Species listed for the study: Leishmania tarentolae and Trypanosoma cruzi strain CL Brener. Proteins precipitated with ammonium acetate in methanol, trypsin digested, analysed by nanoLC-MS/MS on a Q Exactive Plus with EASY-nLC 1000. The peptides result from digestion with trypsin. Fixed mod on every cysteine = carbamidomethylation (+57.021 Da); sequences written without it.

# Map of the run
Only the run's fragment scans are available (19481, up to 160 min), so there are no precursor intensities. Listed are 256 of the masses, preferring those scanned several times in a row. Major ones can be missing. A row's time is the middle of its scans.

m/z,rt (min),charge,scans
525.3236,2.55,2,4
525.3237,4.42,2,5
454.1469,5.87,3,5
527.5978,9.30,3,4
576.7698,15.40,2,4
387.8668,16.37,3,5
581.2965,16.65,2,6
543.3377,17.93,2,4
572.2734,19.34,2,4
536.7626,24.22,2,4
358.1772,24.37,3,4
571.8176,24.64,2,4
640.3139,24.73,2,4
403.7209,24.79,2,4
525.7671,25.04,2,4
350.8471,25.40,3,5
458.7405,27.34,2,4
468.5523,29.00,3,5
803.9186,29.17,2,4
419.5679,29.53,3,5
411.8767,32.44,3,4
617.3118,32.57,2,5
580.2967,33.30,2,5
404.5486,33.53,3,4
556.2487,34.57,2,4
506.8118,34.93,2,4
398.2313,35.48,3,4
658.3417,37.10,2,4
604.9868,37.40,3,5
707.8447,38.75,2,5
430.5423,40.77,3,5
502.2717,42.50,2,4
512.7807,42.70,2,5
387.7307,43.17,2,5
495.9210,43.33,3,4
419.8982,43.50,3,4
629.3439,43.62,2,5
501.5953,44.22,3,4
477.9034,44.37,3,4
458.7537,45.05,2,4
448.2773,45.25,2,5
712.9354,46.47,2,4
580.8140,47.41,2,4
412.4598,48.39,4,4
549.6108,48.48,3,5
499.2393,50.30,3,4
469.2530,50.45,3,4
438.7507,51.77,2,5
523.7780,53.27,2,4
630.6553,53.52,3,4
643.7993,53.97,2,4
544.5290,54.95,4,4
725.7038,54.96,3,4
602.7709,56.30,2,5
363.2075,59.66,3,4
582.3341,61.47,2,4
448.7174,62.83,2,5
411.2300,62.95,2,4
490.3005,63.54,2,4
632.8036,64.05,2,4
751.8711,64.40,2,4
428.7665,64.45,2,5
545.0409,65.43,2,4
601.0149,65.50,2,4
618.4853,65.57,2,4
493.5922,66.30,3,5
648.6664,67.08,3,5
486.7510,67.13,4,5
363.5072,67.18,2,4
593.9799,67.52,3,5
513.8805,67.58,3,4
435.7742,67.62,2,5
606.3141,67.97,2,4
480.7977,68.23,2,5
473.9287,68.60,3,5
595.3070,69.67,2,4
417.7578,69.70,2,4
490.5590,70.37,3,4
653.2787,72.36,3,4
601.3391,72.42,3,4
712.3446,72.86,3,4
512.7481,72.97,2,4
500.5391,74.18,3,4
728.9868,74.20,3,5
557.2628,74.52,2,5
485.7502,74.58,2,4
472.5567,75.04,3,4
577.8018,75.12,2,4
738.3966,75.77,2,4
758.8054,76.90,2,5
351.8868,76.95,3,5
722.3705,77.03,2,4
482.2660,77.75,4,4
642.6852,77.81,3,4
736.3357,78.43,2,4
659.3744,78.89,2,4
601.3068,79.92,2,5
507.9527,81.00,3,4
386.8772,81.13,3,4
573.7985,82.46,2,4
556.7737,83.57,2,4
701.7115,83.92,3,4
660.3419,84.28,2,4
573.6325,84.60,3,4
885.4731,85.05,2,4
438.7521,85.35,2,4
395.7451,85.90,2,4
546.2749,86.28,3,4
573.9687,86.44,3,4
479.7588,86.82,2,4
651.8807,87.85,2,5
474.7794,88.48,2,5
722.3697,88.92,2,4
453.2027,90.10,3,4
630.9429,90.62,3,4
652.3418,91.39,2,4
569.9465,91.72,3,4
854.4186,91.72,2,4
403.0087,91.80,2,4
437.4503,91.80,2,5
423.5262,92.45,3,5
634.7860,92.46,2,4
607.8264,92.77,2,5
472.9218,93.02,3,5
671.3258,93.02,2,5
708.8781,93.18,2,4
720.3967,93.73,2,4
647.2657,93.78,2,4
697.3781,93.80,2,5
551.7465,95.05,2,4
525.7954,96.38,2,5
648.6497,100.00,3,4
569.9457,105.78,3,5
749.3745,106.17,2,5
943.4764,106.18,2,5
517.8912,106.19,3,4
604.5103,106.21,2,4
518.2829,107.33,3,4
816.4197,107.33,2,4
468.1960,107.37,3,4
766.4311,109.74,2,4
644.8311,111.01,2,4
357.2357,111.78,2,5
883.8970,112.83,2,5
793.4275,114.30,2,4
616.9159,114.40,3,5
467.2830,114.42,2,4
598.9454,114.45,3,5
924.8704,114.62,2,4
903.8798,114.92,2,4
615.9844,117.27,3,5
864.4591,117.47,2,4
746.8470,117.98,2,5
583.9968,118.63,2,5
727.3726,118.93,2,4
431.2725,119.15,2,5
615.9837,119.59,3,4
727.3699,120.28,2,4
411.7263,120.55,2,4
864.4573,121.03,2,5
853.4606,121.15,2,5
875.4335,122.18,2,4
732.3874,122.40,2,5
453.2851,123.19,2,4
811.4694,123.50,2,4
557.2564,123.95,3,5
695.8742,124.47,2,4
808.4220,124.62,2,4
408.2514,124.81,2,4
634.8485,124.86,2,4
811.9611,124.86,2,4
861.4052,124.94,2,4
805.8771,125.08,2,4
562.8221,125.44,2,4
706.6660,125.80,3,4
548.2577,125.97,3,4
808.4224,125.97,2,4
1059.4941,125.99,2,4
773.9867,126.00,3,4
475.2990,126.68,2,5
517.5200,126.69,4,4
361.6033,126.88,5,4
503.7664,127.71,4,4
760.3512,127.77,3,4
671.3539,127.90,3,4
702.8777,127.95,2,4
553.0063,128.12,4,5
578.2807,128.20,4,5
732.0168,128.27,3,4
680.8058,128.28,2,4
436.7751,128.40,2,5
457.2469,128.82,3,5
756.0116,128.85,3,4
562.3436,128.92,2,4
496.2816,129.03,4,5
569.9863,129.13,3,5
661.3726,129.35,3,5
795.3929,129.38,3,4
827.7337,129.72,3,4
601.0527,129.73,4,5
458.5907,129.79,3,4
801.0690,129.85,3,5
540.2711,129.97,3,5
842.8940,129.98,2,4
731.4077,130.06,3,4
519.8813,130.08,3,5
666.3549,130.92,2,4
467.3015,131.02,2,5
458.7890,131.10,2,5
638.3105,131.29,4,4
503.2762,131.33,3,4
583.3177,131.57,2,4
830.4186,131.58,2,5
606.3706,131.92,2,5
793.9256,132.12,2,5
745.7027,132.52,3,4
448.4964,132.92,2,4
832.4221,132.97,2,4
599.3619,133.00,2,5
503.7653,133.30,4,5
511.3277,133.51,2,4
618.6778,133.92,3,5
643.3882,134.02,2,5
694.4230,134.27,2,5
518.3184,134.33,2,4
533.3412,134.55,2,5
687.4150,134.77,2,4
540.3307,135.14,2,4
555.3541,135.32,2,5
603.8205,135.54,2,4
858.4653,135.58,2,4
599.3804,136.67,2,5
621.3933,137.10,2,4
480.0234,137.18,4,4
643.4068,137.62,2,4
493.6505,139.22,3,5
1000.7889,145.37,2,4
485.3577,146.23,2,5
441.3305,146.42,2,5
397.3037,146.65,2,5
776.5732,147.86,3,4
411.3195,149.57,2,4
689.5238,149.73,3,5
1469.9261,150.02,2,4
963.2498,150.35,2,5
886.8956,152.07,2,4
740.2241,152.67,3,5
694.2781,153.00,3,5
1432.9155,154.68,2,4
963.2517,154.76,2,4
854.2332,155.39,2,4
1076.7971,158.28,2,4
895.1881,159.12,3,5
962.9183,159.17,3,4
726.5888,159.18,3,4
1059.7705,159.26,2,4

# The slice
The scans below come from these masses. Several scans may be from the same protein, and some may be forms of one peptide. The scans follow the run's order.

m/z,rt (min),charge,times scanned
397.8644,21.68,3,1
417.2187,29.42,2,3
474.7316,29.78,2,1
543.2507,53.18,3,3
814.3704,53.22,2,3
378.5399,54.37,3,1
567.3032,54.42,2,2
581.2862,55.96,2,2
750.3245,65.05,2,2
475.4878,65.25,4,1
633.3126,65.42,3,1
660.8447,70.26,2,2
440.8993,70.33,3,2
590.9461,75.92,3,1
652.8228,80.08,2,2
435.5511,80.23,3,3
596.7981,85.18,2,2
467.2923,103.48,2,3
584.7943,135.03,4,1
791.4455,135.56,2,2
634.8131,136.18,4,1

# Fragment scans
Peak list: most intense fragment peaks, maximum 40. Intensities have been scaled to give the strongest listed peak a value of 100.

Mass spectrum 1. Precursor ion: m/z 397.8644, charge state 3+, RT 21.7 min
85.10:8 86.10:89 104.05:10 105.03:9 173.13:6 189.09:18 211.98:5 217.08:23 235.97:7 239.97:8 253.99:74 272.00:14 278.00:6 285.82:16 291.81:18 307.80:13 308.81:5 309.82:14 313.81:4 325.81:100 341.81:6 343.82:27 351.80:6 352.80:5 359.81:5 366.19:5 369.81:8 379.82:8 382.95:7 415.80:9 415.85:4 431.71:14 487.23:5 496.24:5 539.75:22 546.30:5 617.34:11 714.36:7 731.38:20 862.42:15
Call: ISEMNAQRKD
Match confidence: 99%
Source protein: a variant or close relative of ATP-dependent DEAD/H RNA helicase (ECC02_001815, A0A7J6YGP3, Trypanosoma cruzi)
Fragment assignments:
y4	546.30
y5	617.34
y6	731.38
y6^2	366.19
y7	862.42
y7^2	431.71
y8^2	496.24
y9^2	539.75
y6-17	714.36
y8-18^2	487.23
a2	173.13
Imm-L/I	86.10
Imm-M	104.05

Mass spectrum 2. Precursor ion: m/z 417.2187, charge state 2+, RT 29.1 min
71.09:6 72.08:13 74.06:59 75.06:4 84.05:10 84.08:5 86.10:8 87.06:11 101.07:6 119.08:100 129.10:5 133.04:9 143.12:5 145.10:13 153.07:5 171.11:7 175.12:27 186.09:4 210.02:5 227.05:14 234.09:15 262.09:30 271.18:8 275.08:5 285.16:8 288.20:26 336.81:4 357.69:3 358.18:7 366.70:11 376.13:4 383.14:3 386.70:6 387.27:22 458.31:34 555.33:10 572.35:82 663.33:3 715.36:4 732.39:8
Call: TCNAVLR
Match confidence: 99%
Source protein: ATP-dependent DEAD/H RNA helicase (ECC02_001815, A0A7J6YGP3, Trypanosoma cruzi)
Fragment assignments:
y1	175.12
y2	288.20
y3	387.27
y4	458.31
y5	572.35
y6	732.39
y6^2	366.70
b2	262.09
b3	376.13
y2-17	271.18
y5-17	555.33
y6-17	715.36
y6-17^2	358.18
a1	74.06
a2	234.09
int. AV-28	143.12
int. AV	171.11
int. NA	186.09
int. CN	275.08
int. NAV	285.16
Imm-V	72.08
Imm-L/I	86.10
Imm-N	87.06
Imm-C(cam)	133.04

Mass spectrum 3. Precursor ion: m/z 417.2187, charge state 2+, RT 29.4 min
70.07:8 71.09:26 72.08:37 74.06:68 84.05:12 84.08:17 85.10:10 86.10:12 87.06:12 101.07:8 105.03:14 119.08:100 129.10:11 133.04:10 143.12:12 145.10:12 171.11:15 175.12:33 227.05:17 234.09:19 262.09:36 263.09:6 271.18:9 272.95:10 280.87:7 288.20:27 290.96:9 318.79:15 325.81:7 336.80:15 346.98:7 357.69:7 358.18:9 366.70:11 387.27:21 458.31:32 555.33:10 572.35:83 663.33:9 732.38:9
Same precursor as scan 2 and at about the same time. Recurring here: scan 2's b2, y1, y2, y3, y4, y5, y6 and y6^2.
Call: TCNAVLR
Match confidence: 99%
Source protein: ATP-dependent DEAD/H RNA helicase (ECC02_001815, A0A7J6YGP3, Trypanosoma cruzi)
Fragment assignments:
y1	175.12
y2	288.20
y3	387.27
y4	458.31
y5	572.35
y6	732.38
y6^2	366.70
b2	262.09
y2-17	271.18
y5-17	555.33
y6-17^2	358.18
a1	74.06
a2	234.09
int. AV-28	143.12
int. AV	171.11
Imm-V	72.08
Imm-L/I	86.10
Imm-N	87.06
Imm-C(cam)	133.04

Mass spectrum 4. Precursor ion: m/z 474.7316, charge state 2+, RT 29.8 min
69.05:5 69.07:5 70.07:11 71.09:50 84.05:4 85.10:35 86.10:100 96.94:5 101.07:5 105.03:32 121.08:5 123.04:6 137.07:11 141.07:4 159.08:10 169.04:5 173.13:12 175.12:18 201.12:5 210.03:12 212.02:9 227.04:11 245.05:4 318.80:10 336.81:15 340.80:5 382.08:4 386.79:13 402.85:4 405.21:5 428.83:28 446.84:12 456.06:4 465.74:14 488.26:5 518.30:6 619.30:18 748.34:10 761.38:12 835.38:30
Call: ISEMNAQR
Match confidence: 99%
Source protein: a variant or close relative of ATP-dependent DEAD/H RNA helicase (ECC02_001815, A0A7J6YGP3, Trypanosoma cruzi)
Fragment assignments:
y1	175.12
y4	488.26
y5	619.30
y7	835.38
b2	201.12
a2	173.13
Imm-E-18	84.05
Imm-L/I	86.10
Imm-Q	101.07

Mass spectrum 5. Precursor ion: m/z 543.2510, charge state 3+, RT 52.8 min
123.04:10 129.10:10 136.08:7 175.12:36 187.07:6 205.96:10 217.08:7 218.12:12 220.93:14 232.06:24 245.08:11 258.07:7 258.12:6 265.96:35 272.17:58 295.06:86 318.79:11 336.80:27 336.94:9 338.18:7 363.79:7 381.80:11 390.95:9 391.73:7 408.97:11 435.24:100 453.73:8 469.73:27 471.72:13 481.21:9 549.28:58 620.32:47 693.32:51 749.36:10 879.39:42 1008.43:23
Call: KANYTDADEANPYR
Match confidence: 99%
Source protein: ATP-dependent DEAD/H RNA helicase (ECC02_001815, A0A7J6YGP3, Trypanosoma cruzi)
Fragment assignments:
y1	175.12
y2	338.18
y3	435.24
y3^2	218.12
y4	549.28
y5	620.32
y6	749.36
b6	693.32
b8	879.39
b9	1008.43
int. DA	187.07
int. TD	217.08
int. DE	245.08
Imm-Y	136.08

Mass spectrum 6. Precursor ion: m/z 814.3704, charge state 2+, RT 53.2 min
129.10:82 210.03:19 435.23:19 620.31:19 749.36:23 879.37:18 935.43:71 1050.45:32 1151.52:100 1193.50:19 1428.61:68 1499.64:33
The same neutral mass as scan 5, at another charge and at about the same time. Shared peaks include that scan's y3, y5 and y6.
Call: KANYTDADEANPYR
Match confidence: 99%
Source protein: ATP-dependent DEAD/H RNA helicase (ECC02_001815, A0A7J6YGP3, Trypanosoma cruzi)
Fragment assignments:
y3	435.23
y5	620.31
y6	749.36
y8	935.43
y9	1050.45
y10	1151.52
y12	1428.61
y13	1499.64
b8	879.37
b11	1193.50

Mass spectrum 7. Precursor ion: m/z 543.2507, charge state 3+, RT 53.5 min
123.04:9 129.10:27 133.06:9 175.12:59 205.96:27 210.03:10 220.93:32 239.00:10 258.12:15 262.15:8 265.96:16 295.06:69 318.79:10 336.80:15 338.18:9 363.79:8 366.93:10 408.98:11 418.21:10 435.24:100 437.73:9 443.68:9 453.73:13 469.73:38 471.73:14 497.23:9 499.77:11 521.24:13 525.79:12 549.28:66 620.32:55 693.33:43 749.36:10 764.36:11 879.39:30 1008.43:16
The same precursor as scan 5. The peaks in common include scan 5's b8, b9, y1, y2, y3, y4, y5 and y6.
Call: KANYTDADEANPYR
Match confidence: 99%
Source protein: ATP-dependent DEAD/H RNA helicase (ECC02_001815, A0A7J6YGP3, Trypanosoma cruzi)
Fragment assignments:
y1	175.12
y2	338.18
y3	435.24
y4	549.28
y5	620.32
y6	749.36
b6	693.33
b7	764.36
b8	879.39
b9	1008.43
y3-17	418.21

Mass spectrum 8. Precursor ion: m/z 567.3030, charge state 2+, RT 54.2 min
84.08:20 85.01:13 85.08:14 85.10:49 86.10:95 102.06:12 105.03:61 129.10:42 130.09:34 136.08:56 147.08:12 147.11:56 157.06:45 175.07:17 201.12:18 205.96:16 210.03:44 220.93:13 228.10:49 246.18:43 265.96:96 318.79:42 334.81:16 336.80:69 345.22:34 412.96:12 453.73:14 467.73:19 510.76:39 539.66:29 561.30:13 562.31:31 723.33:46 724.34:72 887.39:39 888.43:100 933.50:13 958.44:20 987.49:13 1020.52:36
Call: ISMDRVGEVK
Match confidence: 90%
Source protein: ATP-dependent DEAD/H RNA helicase (ECC02_001815, A0A7J6YGP3, Trypanosoma cruzi)
Fragment assignments:
y1	147.11
y2	246.18
y9	1020.52
y9^2	510.76
b2	201.12
b8	888.43
b9	987.49
y1-18	129.10
y1-17	130.09
Imm-K-17	84.08
Imm-L/I	86.10
Imm-E	102.06

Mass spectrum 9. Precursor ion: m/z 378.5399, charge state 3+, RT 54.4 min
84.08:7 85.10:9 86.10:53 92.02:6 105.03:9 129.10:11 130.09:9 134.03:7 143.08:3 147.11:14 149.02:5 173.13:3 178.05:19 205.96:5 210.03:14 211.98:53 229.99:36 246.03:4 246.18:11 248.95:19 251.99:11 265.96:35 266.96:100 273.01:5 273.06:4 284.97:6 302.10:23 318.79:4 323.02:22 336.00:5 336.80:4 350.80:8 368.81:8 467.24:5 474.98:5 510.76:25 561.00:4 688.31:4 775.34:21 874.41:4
The same neutral mass as scan 8, in a different charge state and at about the same time. Recurring here: scan 8's y1, y2 and y9^2.
Call: ISMDRVGEVK
Match confidence: 90%
Source protein: ATP-dependent DEAD/H RNA helicase (ECC02_001815, A0A7J6YGP3, Trypanosoma cruzi)
Fragment assignments:
y1	147.11
y2	246.18
y8^2	467.24
y9^2	510.76
y1-18	129.10
y1-17	130.09
a2	173.13
Imm-K-17	84.08
Imm-L/I	86.10

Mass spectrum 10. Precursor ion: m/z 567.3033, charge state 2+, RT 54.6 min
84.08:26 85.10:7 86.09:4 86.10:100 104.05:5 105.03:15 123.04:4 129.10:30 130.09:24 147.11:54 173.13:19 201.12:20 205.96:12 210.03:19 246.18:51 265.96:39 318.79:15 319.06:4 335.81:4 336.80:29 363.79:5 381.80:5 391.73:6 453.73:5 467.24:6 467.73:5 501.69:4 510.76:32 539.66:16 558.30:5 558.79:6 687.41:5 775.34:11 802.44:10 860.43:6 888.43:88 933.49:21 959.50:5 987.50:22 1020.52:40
The same precursor as scan 8 and at about the same time. The peaks in common include scan 8's b2, b8, b9, y1, y2, y9 and y9^2.
Call: ISMDRVGEVK
Match confidence: 99%
Source protein: ATP-dependent DEAD/H RNA helicase (ECC02_001815, A0A7J6YGP3, Trypanosoma cruzi)
Fragment assignments:
y1	147.11
y2	246.18
y6	687.41
y7	802.44
y8	933.49
y8^2	467.24
y9	1020.52
y9^2	510.76
b2	201.12
b8	888.43
b9	987.50
y1-18	129.10
y1-17	130.09
a2	173.13
a8	860.43
a9	959.50
precursor-18^2	558.30
precursor-17^2	558.79
Imm-K-17	84.08
Imm-L/I	86.10
Imm-M	104.05

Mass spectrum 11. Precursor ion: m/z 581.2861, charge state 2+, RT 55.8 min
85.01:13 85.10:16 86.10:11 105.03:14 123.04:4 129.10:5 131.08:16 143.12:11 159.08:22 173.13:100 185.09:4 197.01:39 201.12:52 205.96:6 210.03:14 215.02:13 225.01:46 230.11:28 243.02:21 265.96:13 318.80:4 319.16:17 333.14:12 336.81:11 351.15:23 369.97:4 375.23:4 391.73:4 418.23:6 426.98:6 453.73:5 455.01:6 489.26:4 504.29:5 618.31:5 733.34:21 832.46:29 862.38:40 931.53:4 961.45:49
Call: SIVEDEAVGDK
Match confidence: 99%
Source protein: ATP-dependent DEAD/H RNA helicase (ECC02_001815, A0A7J6YGP3, Trypanosoma cruzi)
Fragment assignments:
y3	319.16
y4	418.23
y5	489.26
y6	618.31
y7	733.34
y8	862.38
y9	961.45
b2	201.12
y1-18	129.10
a2	173.13
Imm-L/I	86.10

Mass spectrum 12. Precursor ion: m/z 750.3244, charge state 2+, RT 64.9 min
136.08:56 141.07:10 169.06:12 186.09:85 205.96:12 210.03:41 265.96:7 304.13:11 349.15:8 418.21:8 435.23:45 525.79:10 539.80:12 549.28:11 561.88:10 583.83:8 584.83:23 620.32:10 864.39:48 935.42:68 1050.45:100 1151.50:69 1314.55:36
Relative to scan 6, this peptide measures about 128.09 Da lighter. The peaks in common include scan 6's y3, y5, y8, y9 and y10.
Call: ANYTDADEANPYR
Match confidence: 99%
Source protein: ATP-dependent DEAD/H RNA helicase (ECC02_001815, A0A7J6YGP3, Trypanosoma cruzi)
Fragment assignments:
y3	435.23
y4	549.28
y5	620.32
y7	864.39
y8	935.42
y9	1050.45
y10	1151.50
y11	1314.55
b2	186.09
b3	349.15
y3-17	418.21
b2-17	169.06
Imm-Y	136.08

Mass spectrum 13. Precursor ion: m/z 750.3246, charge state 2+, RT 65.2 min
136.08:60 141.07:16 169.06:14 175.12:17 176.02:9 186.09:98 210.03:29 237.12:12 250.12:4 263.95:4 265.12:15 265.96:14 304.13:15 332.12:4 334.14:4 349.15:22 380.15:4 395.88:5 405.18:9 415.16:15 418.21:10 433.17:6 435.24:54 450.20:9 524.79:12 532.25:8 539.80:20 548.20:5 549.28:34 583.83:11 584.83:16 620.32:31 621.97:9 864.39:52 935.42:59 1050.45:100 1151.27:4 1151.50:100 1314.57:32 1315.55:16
Same precursor as scan 12 and at about the same time. Recurring here: that scan's y3, y4, y5, y7, y8, y9, y10 and y11.
Call: ANYTDADEANPYR
Match confidence: 99%
Source protein: ATP-dependent DEAD/H RNA helicase (ECC02_001815, A0A7J6YGP3, Trypanosoma cruzi)
Fragment assignments:
y1	175.12
y3	435.24
y4	549.28
y5	620.32
y7	864.39
y8	935.42
y9	1050.45
y10	1151.50
y11	1314.57
b2	186.09
b3	349.15
b4	450.20
y3-17	418.21
y4-17	532.25
b2-17	169.06
b3-17	332.12
b4-17	433.17
b5-17	548.20
int. YT-28	237.12
int. YT	265.12
int. YTD	380.15
Imm-Y	136.08

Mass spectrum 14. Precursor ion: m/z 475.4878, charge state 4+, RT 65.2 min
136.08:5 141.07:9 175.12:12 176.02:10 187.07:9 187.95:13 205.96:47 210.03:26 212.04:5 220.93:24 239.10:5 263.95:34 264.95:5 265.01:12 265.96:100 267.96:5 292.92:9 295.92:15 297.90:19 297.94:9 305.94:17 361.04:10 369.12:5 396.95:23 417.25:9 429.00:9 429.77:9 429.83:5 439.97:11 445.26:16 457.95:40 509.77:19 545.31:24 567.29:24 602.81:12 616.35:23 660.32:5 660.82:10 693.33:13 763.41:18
Call: KANYTDADEANPYRLR at M+2
Match confidence: 90%
Source protein: ATP-dependent DEAD/H RNA helicase (ECC02_001815, A0A7J6YGP3, Trypanosoma cruzi)
Fragment assignments:
y1	175.12
y7^2	445.26
y8^2	509.77
y9^2	567.29
y10^2	602.81
y11^2	660.32
b6	693.33
Imm-Y	136.08
y11^2 13C	660.82

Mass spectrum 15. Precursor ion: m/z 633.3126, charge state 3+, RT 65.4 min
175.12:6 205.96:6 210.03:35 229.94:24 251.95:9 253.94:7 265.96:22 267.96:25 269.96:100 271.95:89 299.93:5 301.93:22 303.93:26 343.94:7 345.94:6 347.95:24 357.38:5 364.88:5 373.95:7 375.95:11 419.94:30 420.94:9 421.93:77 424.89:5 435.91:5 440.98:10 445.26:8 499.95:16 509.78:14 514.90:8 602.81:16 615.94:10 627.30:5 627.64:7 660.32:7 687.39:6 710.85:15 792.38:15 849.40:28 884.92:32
Call: KANYTDADEANPYRLR at M+1
Match confidence: 99%
Source protein: ATP-dependent DEAD/H RNA helicase (ECC02_001815, A0A7J6YGP3, Trypanosoma cruzi)
Fragment assignments:
y1	175.12
y7^2	445.26
y8^2	509.78
y10^2	602.81
y11^2	660.32
y12^2	710.85
y13^2	792.38
y14^2	849.40
y15^2	884.92
y5-17	687.39
precursor-17^3	627.30
precursor-17^3 13C	627.64

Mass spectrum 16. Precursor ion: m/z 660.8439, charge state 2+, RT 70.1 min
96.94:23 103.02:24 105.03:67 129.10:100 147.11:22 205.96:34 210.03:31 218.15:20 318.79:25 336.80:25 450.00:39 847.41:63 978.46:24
Call: KTLMSLAENDAK
Match confidence: 90%
Source protein: ATP-dependent DEAD/H RNA helicase (ECC02_001815, A0A7J6YGP3, Trypanosoma cruzi)
Fragment assignments:
y1	147.11
y2	218.15
y8	847.41
y9	978.46
y1-18	129.10

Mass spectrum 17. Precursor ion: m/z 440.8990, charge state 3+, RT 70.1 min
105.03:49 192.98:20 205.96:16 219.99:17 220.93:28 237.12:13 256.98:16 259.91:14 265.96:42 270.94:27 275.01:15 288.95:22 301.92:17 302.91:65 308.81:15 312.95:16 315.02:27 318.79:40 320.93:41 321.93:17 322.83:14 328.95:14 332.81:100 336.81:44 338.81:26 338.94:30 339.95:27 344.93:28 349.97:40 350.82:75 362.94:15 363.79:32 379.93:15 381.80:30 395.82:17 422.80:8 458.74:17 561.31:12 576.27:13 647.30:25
Call: KTLMSLAENDAK
Match confidence: 90%
Source protein: ATP-dependent DEAD/H RNA helicase (ECC02_001815, A0A7J6YGP3, Trypanosoma cruzi)
Fragment assignments:
y5	576.27
y6	647.30
b5	561.31

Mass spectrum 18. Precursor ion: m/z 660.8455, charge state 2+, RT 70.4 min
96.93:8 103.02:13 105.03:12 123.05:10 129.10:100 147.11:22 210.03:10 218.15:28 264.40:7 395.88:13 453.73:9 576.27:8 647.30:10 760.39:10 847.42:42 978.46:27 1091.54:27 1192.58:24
Same precursor as scan 16 and at about the same time. Shared peaks include that scan's y1, y2, y8 and y9.
Call: KTLMSLAENDAK
Match confidence: 99%
Source protein: ATP-dependent DEAD/H RNA helicase (ECC02_001815, A0A7J6YGP3, Trypanosoma cruzi)
Fragment assignments:
y1	147.11
y2	218.15
y5	576.27
y6	647.30
y7	760.39
y8	847.42
y9	978.46
y10	1091.54
y11	1192.58
y1-18	129.10

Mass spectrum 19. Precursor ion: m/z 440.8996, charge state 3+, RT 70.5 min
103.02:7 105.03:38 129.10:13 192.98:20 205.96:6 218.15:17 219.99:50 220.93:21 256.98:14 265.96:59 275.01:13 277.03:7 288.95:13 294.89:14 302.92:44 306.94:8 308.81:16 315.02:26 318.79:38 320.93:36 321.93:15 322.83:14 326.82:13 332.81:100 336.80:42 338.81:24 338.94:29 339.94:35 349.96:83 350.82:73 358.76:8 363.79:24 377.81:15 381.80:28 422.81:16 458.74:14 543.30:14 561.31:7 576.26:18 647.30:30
Same neutral mass as scan 18, at another charge and at about the same time. The peaks in common include that scan's y2, y5 and y6.
Call: KTLMSLAENDAK
Match confidence: 90%
Source protein: ATP-dependent DEAD/H RNA helicase (ECC02_001815, A0A7J6YGP3, Trypanosoma cruzi)
Fragment assignments:
y2	218.15
y5	576.26
y6	647.30
b5	561.31
y1-18	129.10
b5-18	543.30

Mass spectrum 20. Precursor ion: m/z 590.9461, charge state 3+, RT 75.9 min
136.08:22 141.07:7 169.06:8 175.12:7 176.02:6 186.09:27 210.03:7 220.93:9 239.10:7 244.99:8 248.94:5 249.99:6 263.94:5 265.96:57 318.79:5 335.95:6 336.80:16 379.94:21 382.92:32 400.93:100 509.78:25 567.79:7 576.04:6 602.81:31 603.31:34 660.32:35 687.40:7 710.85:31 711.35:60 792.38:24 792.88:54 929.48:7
Call: ANYTDADEANPYRLR at M+2
Match confidence: 90%
Source protein: ATP-dependent DEAD/H RNA helicase (ECC02_001815, A0A7J6YGP3, Trypanosoma cruzi)
Fragment assignments:
y1	175.12
y8^2	509.78
y10^2	602.81
y11^2	660.32
y12^2	710.85
y13^2	792.38
b2	186.09
y5-17	687.40
b2-17	169.06
Imm-Y	136.08
y10^2 13C	603.31
y12^2 13C	711.35
y13^2 13C	792.88

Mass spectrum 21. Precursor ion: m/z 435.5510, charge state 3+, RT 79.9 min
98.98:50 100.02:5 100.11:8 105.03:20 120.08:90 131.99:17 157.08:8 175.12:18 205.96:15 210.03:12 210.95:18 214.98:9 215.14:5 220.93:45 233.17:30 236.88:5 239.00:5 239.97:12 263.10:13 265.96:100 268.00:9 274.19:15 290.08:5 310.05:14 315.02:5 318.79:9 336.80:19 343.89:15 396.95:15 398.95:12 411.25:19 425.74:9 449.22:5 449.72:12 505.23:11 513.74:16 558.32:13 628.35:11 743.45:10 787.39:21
Call: FLEQNDFHVR
Match confidence: 99%
Source protein: ATP-dependent DEAD/H RNA helicase (ECC02_001815, A0A7J6YGP3, Trypanosoma cruzi)
Fragment assignments:
y1	175.12
y2	274.19
y3	411.25
y4	558.32
y6	787.39
y7-18^2	449.22
y7-17^2	449.72
y8-18^2	513.74
a2	233.17
Imm-F	120.08

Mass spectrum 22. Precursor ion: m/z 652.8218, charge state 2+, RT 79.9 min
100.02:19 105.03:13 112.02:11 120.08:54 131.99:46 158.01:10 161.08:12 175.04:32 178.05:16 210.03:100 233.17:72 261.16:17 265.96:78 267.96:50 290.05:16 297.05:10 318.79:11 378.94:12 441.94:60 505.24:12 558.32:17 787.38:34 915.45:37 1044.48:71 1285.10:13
Call: FLEQNDFHVR
Match confidence: 90%
Source protein: ATP-dependent DEAD/H RNA helicase (ECC02_001815, A0A7J6YGP3, Trypanosoma cruzi)
Fragment assignments:
y4	558.32
y6	787.38
y7	915.45
y8	1044.48
b2	261.16
a2	233.17
Imm-F	120.08

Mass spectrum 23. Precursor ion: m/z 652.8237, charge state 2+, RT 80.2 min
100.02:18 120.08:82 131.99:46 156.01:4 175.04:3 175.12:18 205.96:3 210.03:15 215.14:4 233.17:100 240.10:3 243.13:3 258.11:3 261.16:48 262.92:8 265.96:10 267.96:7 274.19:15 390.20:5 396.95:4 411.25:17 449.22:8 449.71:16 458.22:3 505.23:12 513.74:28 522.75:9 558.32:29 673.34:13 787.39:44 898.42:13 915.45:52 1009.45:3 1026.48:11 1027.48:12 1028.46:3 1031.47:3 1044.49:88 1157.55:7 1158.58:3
Same neutral mass as scan 21, at another charge and at about the same time. Recurring here: scan 21's y1, y2, y3, y4 and y6.
Call: FLEQNDFHVR
Match confidence: 99%
Source protein: ATP-dependent DEAD/H RNA helicase (ECC02_001815, A0A7J6YGP3, Trypanosoma cruzi)
Fragment assignments:
y1	175.12
y2	274.19
y3	411.25
y4	558.32
y5	673.34
y6	787.39
y7	915.45
y7^2	458.22
y8	1044.49
y8^2	522.75
b2	261.16
b3	390.20
y7-17	898.42
y7-18^2	449.22
y7-17^2	449.71
y8-18	1026.48
y8-18^2	513.74
a2	233.17
int. LE-28	215.14
int. EQ-18	240.10
int. LE	243.13
int. EQ	258.11
Imm-F	120.08
y8-18 13C	1027.48

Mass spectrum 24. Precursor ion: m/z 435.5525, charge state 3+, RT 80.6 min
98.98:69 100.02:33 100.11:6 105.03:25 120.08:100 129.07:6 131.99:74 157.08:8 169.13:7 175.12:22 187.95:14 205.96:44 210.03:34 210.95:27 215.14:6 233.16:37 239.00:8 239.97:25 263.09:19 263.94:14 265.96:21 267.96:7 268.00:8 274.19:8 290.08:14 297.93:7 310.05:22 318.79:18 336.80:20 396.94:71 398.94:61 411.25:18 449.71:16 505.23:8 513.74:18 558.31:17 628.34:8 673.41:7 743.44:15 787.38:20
Same neutral mass as scan 23, at another charge and at about the same time. Shared peaks include scan 23's y1, y2, y3, y4 and y6.
Call: FLEQNDFHVR
Match confidence: 98%
Source protein: ATP-dependent DEAD/H RNA helicase (ECC02_001815, A0A7J6YGP3, Trypanosoma cruzi)
Fragment assignments:
y1	175.12
y2	274.19
y3	411.25
y4	558.31
y6	787.38
y7-17^2	449.71
y8-18^2	513.74
a2	233.16
Imm-F	120.08

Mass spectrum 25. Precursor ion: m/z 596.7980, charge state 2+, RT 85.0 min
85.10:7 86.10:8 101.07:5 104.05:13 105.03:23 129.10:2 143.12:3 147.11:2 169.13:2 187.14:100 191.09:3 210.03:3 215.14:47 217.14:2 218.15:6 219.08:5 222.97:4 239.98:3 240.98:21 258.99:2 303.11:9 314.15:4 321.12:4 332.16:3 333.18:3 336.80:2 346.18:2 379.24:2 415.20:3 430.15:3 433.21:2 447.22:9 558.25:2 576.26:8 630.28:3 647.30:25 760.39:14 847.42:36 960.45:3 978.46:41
Relative to scan 16, the neutral mass is about 128.09 Da lighter. The peaks in common include that scan's y1, y2, y8 and y9.
Call: TLMSLAENDAK
Match confidence: 99%
Source protein: ATP-dependent DEAD/H RNA helicase (ECC02_001815, A0A7J6YGP3, Trypanosoma cruzi)
Fragment assignments:
y1	147.11
y2	218.15
y3	333.18
y4	447.22
y5	576.26
y6	647.30
y7	760.39
y8	847.42
y9	978.46
b2	215.14
b3	346.18
b4	433.21
y1-18	129.10
y5-18	558.25
y6-17	630.28
y9-18	960.45
b4-18	415.20
a2	187.14
int. MS-28	191.09
int. MS	219.08
int. LMS-18	314.15
int. LMS	332.16
Imm-L/I	86.10
Imm-M	104.05

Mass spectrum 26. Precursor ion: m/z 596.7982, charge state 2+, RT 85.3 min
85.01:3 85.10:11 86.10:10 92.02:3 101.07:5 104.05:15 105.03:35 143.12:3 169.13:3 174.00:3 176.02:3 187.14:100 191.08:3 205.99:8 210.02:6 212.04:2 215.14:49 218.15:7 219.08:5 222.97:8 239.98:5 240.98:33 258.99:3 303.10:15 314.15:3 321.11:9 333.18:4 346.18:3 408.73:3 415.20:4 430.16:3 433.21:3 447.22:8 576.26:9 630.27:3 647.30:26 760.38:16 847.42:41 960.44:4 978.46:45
The same precursor as scan 25 and at about the same time. The peaks in common include scan 25's y2, y3, y4, y5, y6, y7, y8 and y9.
Call: TLMSLAENDAK
Match confidence: 99%
Source protein: ATP-dependent DEAD/H RNA helicase (ECC02_001815, A0A7J6YGP3, Trypanosoma cruzi)
Fragment assignments:
y2	218.15
y3	333.18
y4	447.22
y5	576.26
y6	647.30
y7	760.38
y8	847.42
y9	978.46
b2	215.14
b3	346.18
b4	433.21
y6-17	630.27
y9-18	960.44
b4-18	415.20
a2	187.14
int. MS-28	191.08
int. MS	219.08
int. AEND	430.16
Imm-L/I	86.10
Imm-M	104.05

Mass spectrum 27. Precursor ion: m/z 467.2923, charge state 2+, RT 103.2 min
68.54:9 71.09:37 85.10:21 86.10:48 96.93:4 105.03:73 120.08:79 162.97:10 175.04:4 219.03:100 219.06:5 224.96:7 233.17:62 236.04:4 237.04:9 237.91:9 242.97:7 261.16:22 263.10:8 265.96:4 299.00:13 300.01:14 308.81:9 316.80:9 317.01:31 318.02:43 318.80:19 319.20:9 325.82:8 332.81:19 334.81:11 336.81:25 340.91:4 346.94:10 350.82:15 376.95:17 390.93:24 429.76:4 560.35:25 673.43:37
Call: FLIGALTAK
Match confidence: 85%
Competing matches: anything else (15%)
Source protein: ATP-dependent DEAD/H RNA helicase (ECC02_001815, A0A7J6YGP3, Trypanosoma cruzi)
Fragment assignments:
y3	319.20
y6	560.35
y7	673.43
b2	261.16
a2	233.17
Imm-L/I	86.10
Imm-F	120.08

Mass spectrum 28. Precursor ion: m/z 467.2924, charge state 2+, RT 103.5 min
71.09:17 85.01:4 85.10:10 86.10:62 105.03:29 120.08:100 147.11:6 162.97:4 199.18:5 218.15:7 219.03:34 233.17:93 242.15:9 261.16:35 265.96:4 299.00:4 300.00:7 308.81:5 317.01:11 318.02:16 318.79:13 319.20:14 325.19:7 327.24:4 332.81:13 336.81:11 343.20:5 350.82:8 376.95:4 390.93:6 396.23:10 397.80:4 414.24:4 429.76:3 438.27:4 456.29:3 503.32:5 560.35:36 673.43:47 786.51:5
Same precursor as scan 27 and at about the same time. Shared peaks include scan 27's b2, y3, y6 and y7.
Call: FLIGALTAK
Match confidence: 99%
Source protein: ATP-dependent DEAD/H RNA helicase (ECC02_001815, A0A7J6YGP3, Trypanosoma cruzi)
Fragment assignments:
y1	147.11
y2	218.15
y3	319.20
y5	503.32
y6	560.35
y7	673.43
y8	786.51
b2	261.16
a2	233.17
int. IGA	242.15
int. GALT	343.20
Imm-L/I	86.10
Imm-F	120.08

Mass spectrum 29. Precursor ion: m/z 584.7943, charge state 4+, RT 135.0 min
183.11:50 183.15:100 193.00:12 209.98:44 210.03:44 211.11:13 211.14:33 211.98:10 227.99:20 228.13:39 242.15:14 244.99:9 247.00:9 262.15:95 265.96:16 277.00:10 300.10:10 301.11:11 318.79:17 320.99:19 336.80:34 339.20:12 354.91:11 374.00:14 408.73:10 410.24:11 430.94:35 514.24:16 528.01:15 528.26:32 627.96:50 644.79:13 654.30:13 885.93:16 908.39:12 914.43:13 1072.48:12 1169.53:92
Call: LNPLQAFFVHPSAANNTHDSR
Match confidence: 90%
Source protein: ATP-dependent DEAD/H RNA helicase (ECC02_001815, A0A7J6YGP3, Trypanosoma cruzi)
Fragment assignments:
y2	262.15
y4	514.24
y10	1072.48
y11	1169.53
y16^2	885.93
y19^4	528.01
b2	228.13
y12-18^2	644.79
b2-17	211.11
int. PLQ	339.20
int. PLQA	410.24
y19^4 13C	528.26

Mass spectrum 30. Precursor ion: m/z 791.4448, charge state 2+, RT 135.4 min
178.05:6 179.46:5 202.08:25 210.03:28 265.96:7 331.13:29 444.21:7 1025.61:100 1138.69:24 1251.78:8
Call: NSEILPVVEAELLR
Match confidence: 90%
Source protein: ATP-dependent DEAD/H RNA helicase (ECC02_001815, A0A7J6YGP3, Trypanosoma cruzi)
Fragment assignments:
y9	1025.61
y10	1138.69
y11	1251.78
b2	202.08
b3	331.13
b4	444.21

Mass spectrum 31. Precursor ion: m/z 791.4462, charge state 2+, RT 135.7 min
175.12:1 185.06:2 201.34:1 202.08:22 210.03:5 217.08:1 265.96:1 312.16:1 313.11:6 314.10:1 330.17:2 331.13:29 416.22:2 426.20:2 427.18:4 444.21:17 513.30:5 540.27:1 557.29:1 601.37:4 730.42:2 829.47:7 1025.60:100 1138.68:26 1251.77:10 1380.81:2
The same precursor as scan 30 and at about the same time. Shared peaks include scan 30's b2, b3, b4, y9, y10 and y11.
Call: NSEILPVVEAELLR
Match confidence: 99%
Source protein: ATP-dependent DEAD/H RNA helicase (ECC02_001815, A0A7J6YGP3, Trypanosoma cruzi)
Fragment assignments:
y1	175.12
y5	601.37
y6	730.42
y7	829.47
y9	1025.60
y9^2	513.30
y10	1138.68
y11	1251.77
y12	1380.81
b2	202.08
b3	331.13
b4	444.21
b5	557.29
b2-17	185.06
b3-18	313.11
b3-17	314.10
b4-18	426.20
b4-17	427.18
b5-17	540.27
a4	416.22
int. SE	217.08
int. SEI-18	312.16
int. SEI	330.17

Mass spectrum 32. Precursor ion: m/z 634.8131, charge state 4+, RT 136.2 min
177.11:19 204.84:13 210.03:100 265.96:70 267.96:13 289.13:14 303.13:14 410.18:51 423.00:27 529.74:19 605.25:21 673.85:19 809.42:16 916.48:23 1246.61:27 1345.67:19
Call: HSDQHVDVGTIVADEEERLAWK at M+2
Match confidence: 60%
Competing matches: anything else (40%)
Source protein: ATP-dependent DEAD/H RNA helicase (ECC02_001815, A0A7J6YGP3, Trypanosoma cruzi), if the peptide is right
Fragment assignments:
y10	1246.61
y11	1345.67
b5	605.25
b5^2	303.13
b7^2	410.18
b10-18^2	529.74

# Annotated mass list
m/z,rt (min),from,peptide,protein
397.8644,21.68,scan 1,ISEMNAQRKD,a variant or close relative of ATP-dependent DEAD/H RNA helicase (A0A7J6YGP3)
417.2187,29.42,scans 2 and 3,TCNAVLR,ATP-dependent DEAD/H RNA helicase (A0A7J6YGP3)
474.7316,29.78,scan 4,ISEMNAQR,a variant or close relative of ATP-dependent DEAD/H RNA helicase (A0A7J6YGP3)
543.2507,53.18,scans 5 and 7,KANYTDADEANPYR,ATP-dependent DEAD/H RNA helicase (A0A7J6YGP3)
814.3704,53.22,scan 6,KANYTDADEANPYR,ATP-dependent DEAD/H RNA helicase (A0A7J6YGP3)
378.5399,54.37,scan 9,ISMDRVGEVK,ATP-dependent DEAD/H RNA helicase (A0A7J6YGP3)
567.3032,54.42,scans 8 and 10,ISMDRVGEVK,ATP-dependent DEAD/H RNA helicase (A0A7J6YGP3)
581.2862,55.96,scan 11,SIVEDEAVGDK,ATP-dependent DEAD/H RNA helicase (A0A7J6YGP3)
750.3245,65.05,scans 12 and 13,ANYTDADEANPYR,ATP-dependent DEAD/H RNA helicase (A0A7J6YGP3)
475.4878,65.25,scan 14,KANYTDADEANPYRLR at M+2,ATP-dependent DEAD/H RNA helicase (A0A7J6YGP3)
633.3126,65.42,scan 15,KANYTDADEANPYRLR at M+1,ATP-dependent DEAD/H RNA helicase (A0A7J6YGP3)
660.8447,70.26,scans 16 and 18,KTLMSLAENDAK,ATP-dependent DEAD/H RNA helicase (A0A7J6YGP3)
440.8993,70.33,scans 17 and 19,KTLMSLAENDAK,ATP-dependent DEAD/H RNA helicase (A0A7J6YGP3)
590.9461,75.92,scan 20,ANYTDADEANPYRLR at M+2,ATP-dependent DEAD/H RNA helicase (A0A7J6YGP3)
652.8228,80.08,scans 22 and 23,FLEQNDFHVR,ATP-dependent DEAD/H RNA helicase (A0A7J6YGP3)
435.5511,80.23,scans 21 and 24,FLEQNDFHVR,ATP-dependent DEAD/H RNA helicase (A0A7J6YGP3)
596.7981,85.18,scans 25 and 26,TLMSLAENDAK,ATP-dependent DEAD/H RNA helicase (A0A7J6YGP3)
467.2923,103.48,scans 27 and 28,FLIGALTAK,ATP-dependent DEAD/H RNA helicase (A0A7J6YGP3)
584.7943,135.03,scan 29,LNPLQAFFVHPSAANNTHDSR,ATP-dependent DEAD/H RNA helicase (A0A7J6YGP3)
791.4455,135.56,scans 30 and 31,NSEILPVVEAELLR,ATP-dependent DEAD/H RNA helicase (A0A7J6YGP3)
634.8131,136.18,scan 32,HSDQHVDVGTIVADEEERLAWK at M+2 (uncertain),"ATP-dependent DEAD/H RNA helicase (A0A7J6YGP3), if the peptide is right"

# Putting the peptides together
- Scans 1, 2, 3, 4, 5, 6, 7, 8, 9, 10, 11, 12, 13, 14, 15, 16, 17, 18, 19, 20, 21, 22, 23, 24, 25, 26, 27, 28, 29, 30 and 31: 15 peptides of ATP-dependent DEAD/H RNA helicase (ECC02_001815, A0A7J6YGP3, Trypanosoma cruzi) or of its close relatives. Scan 32 may belong here too.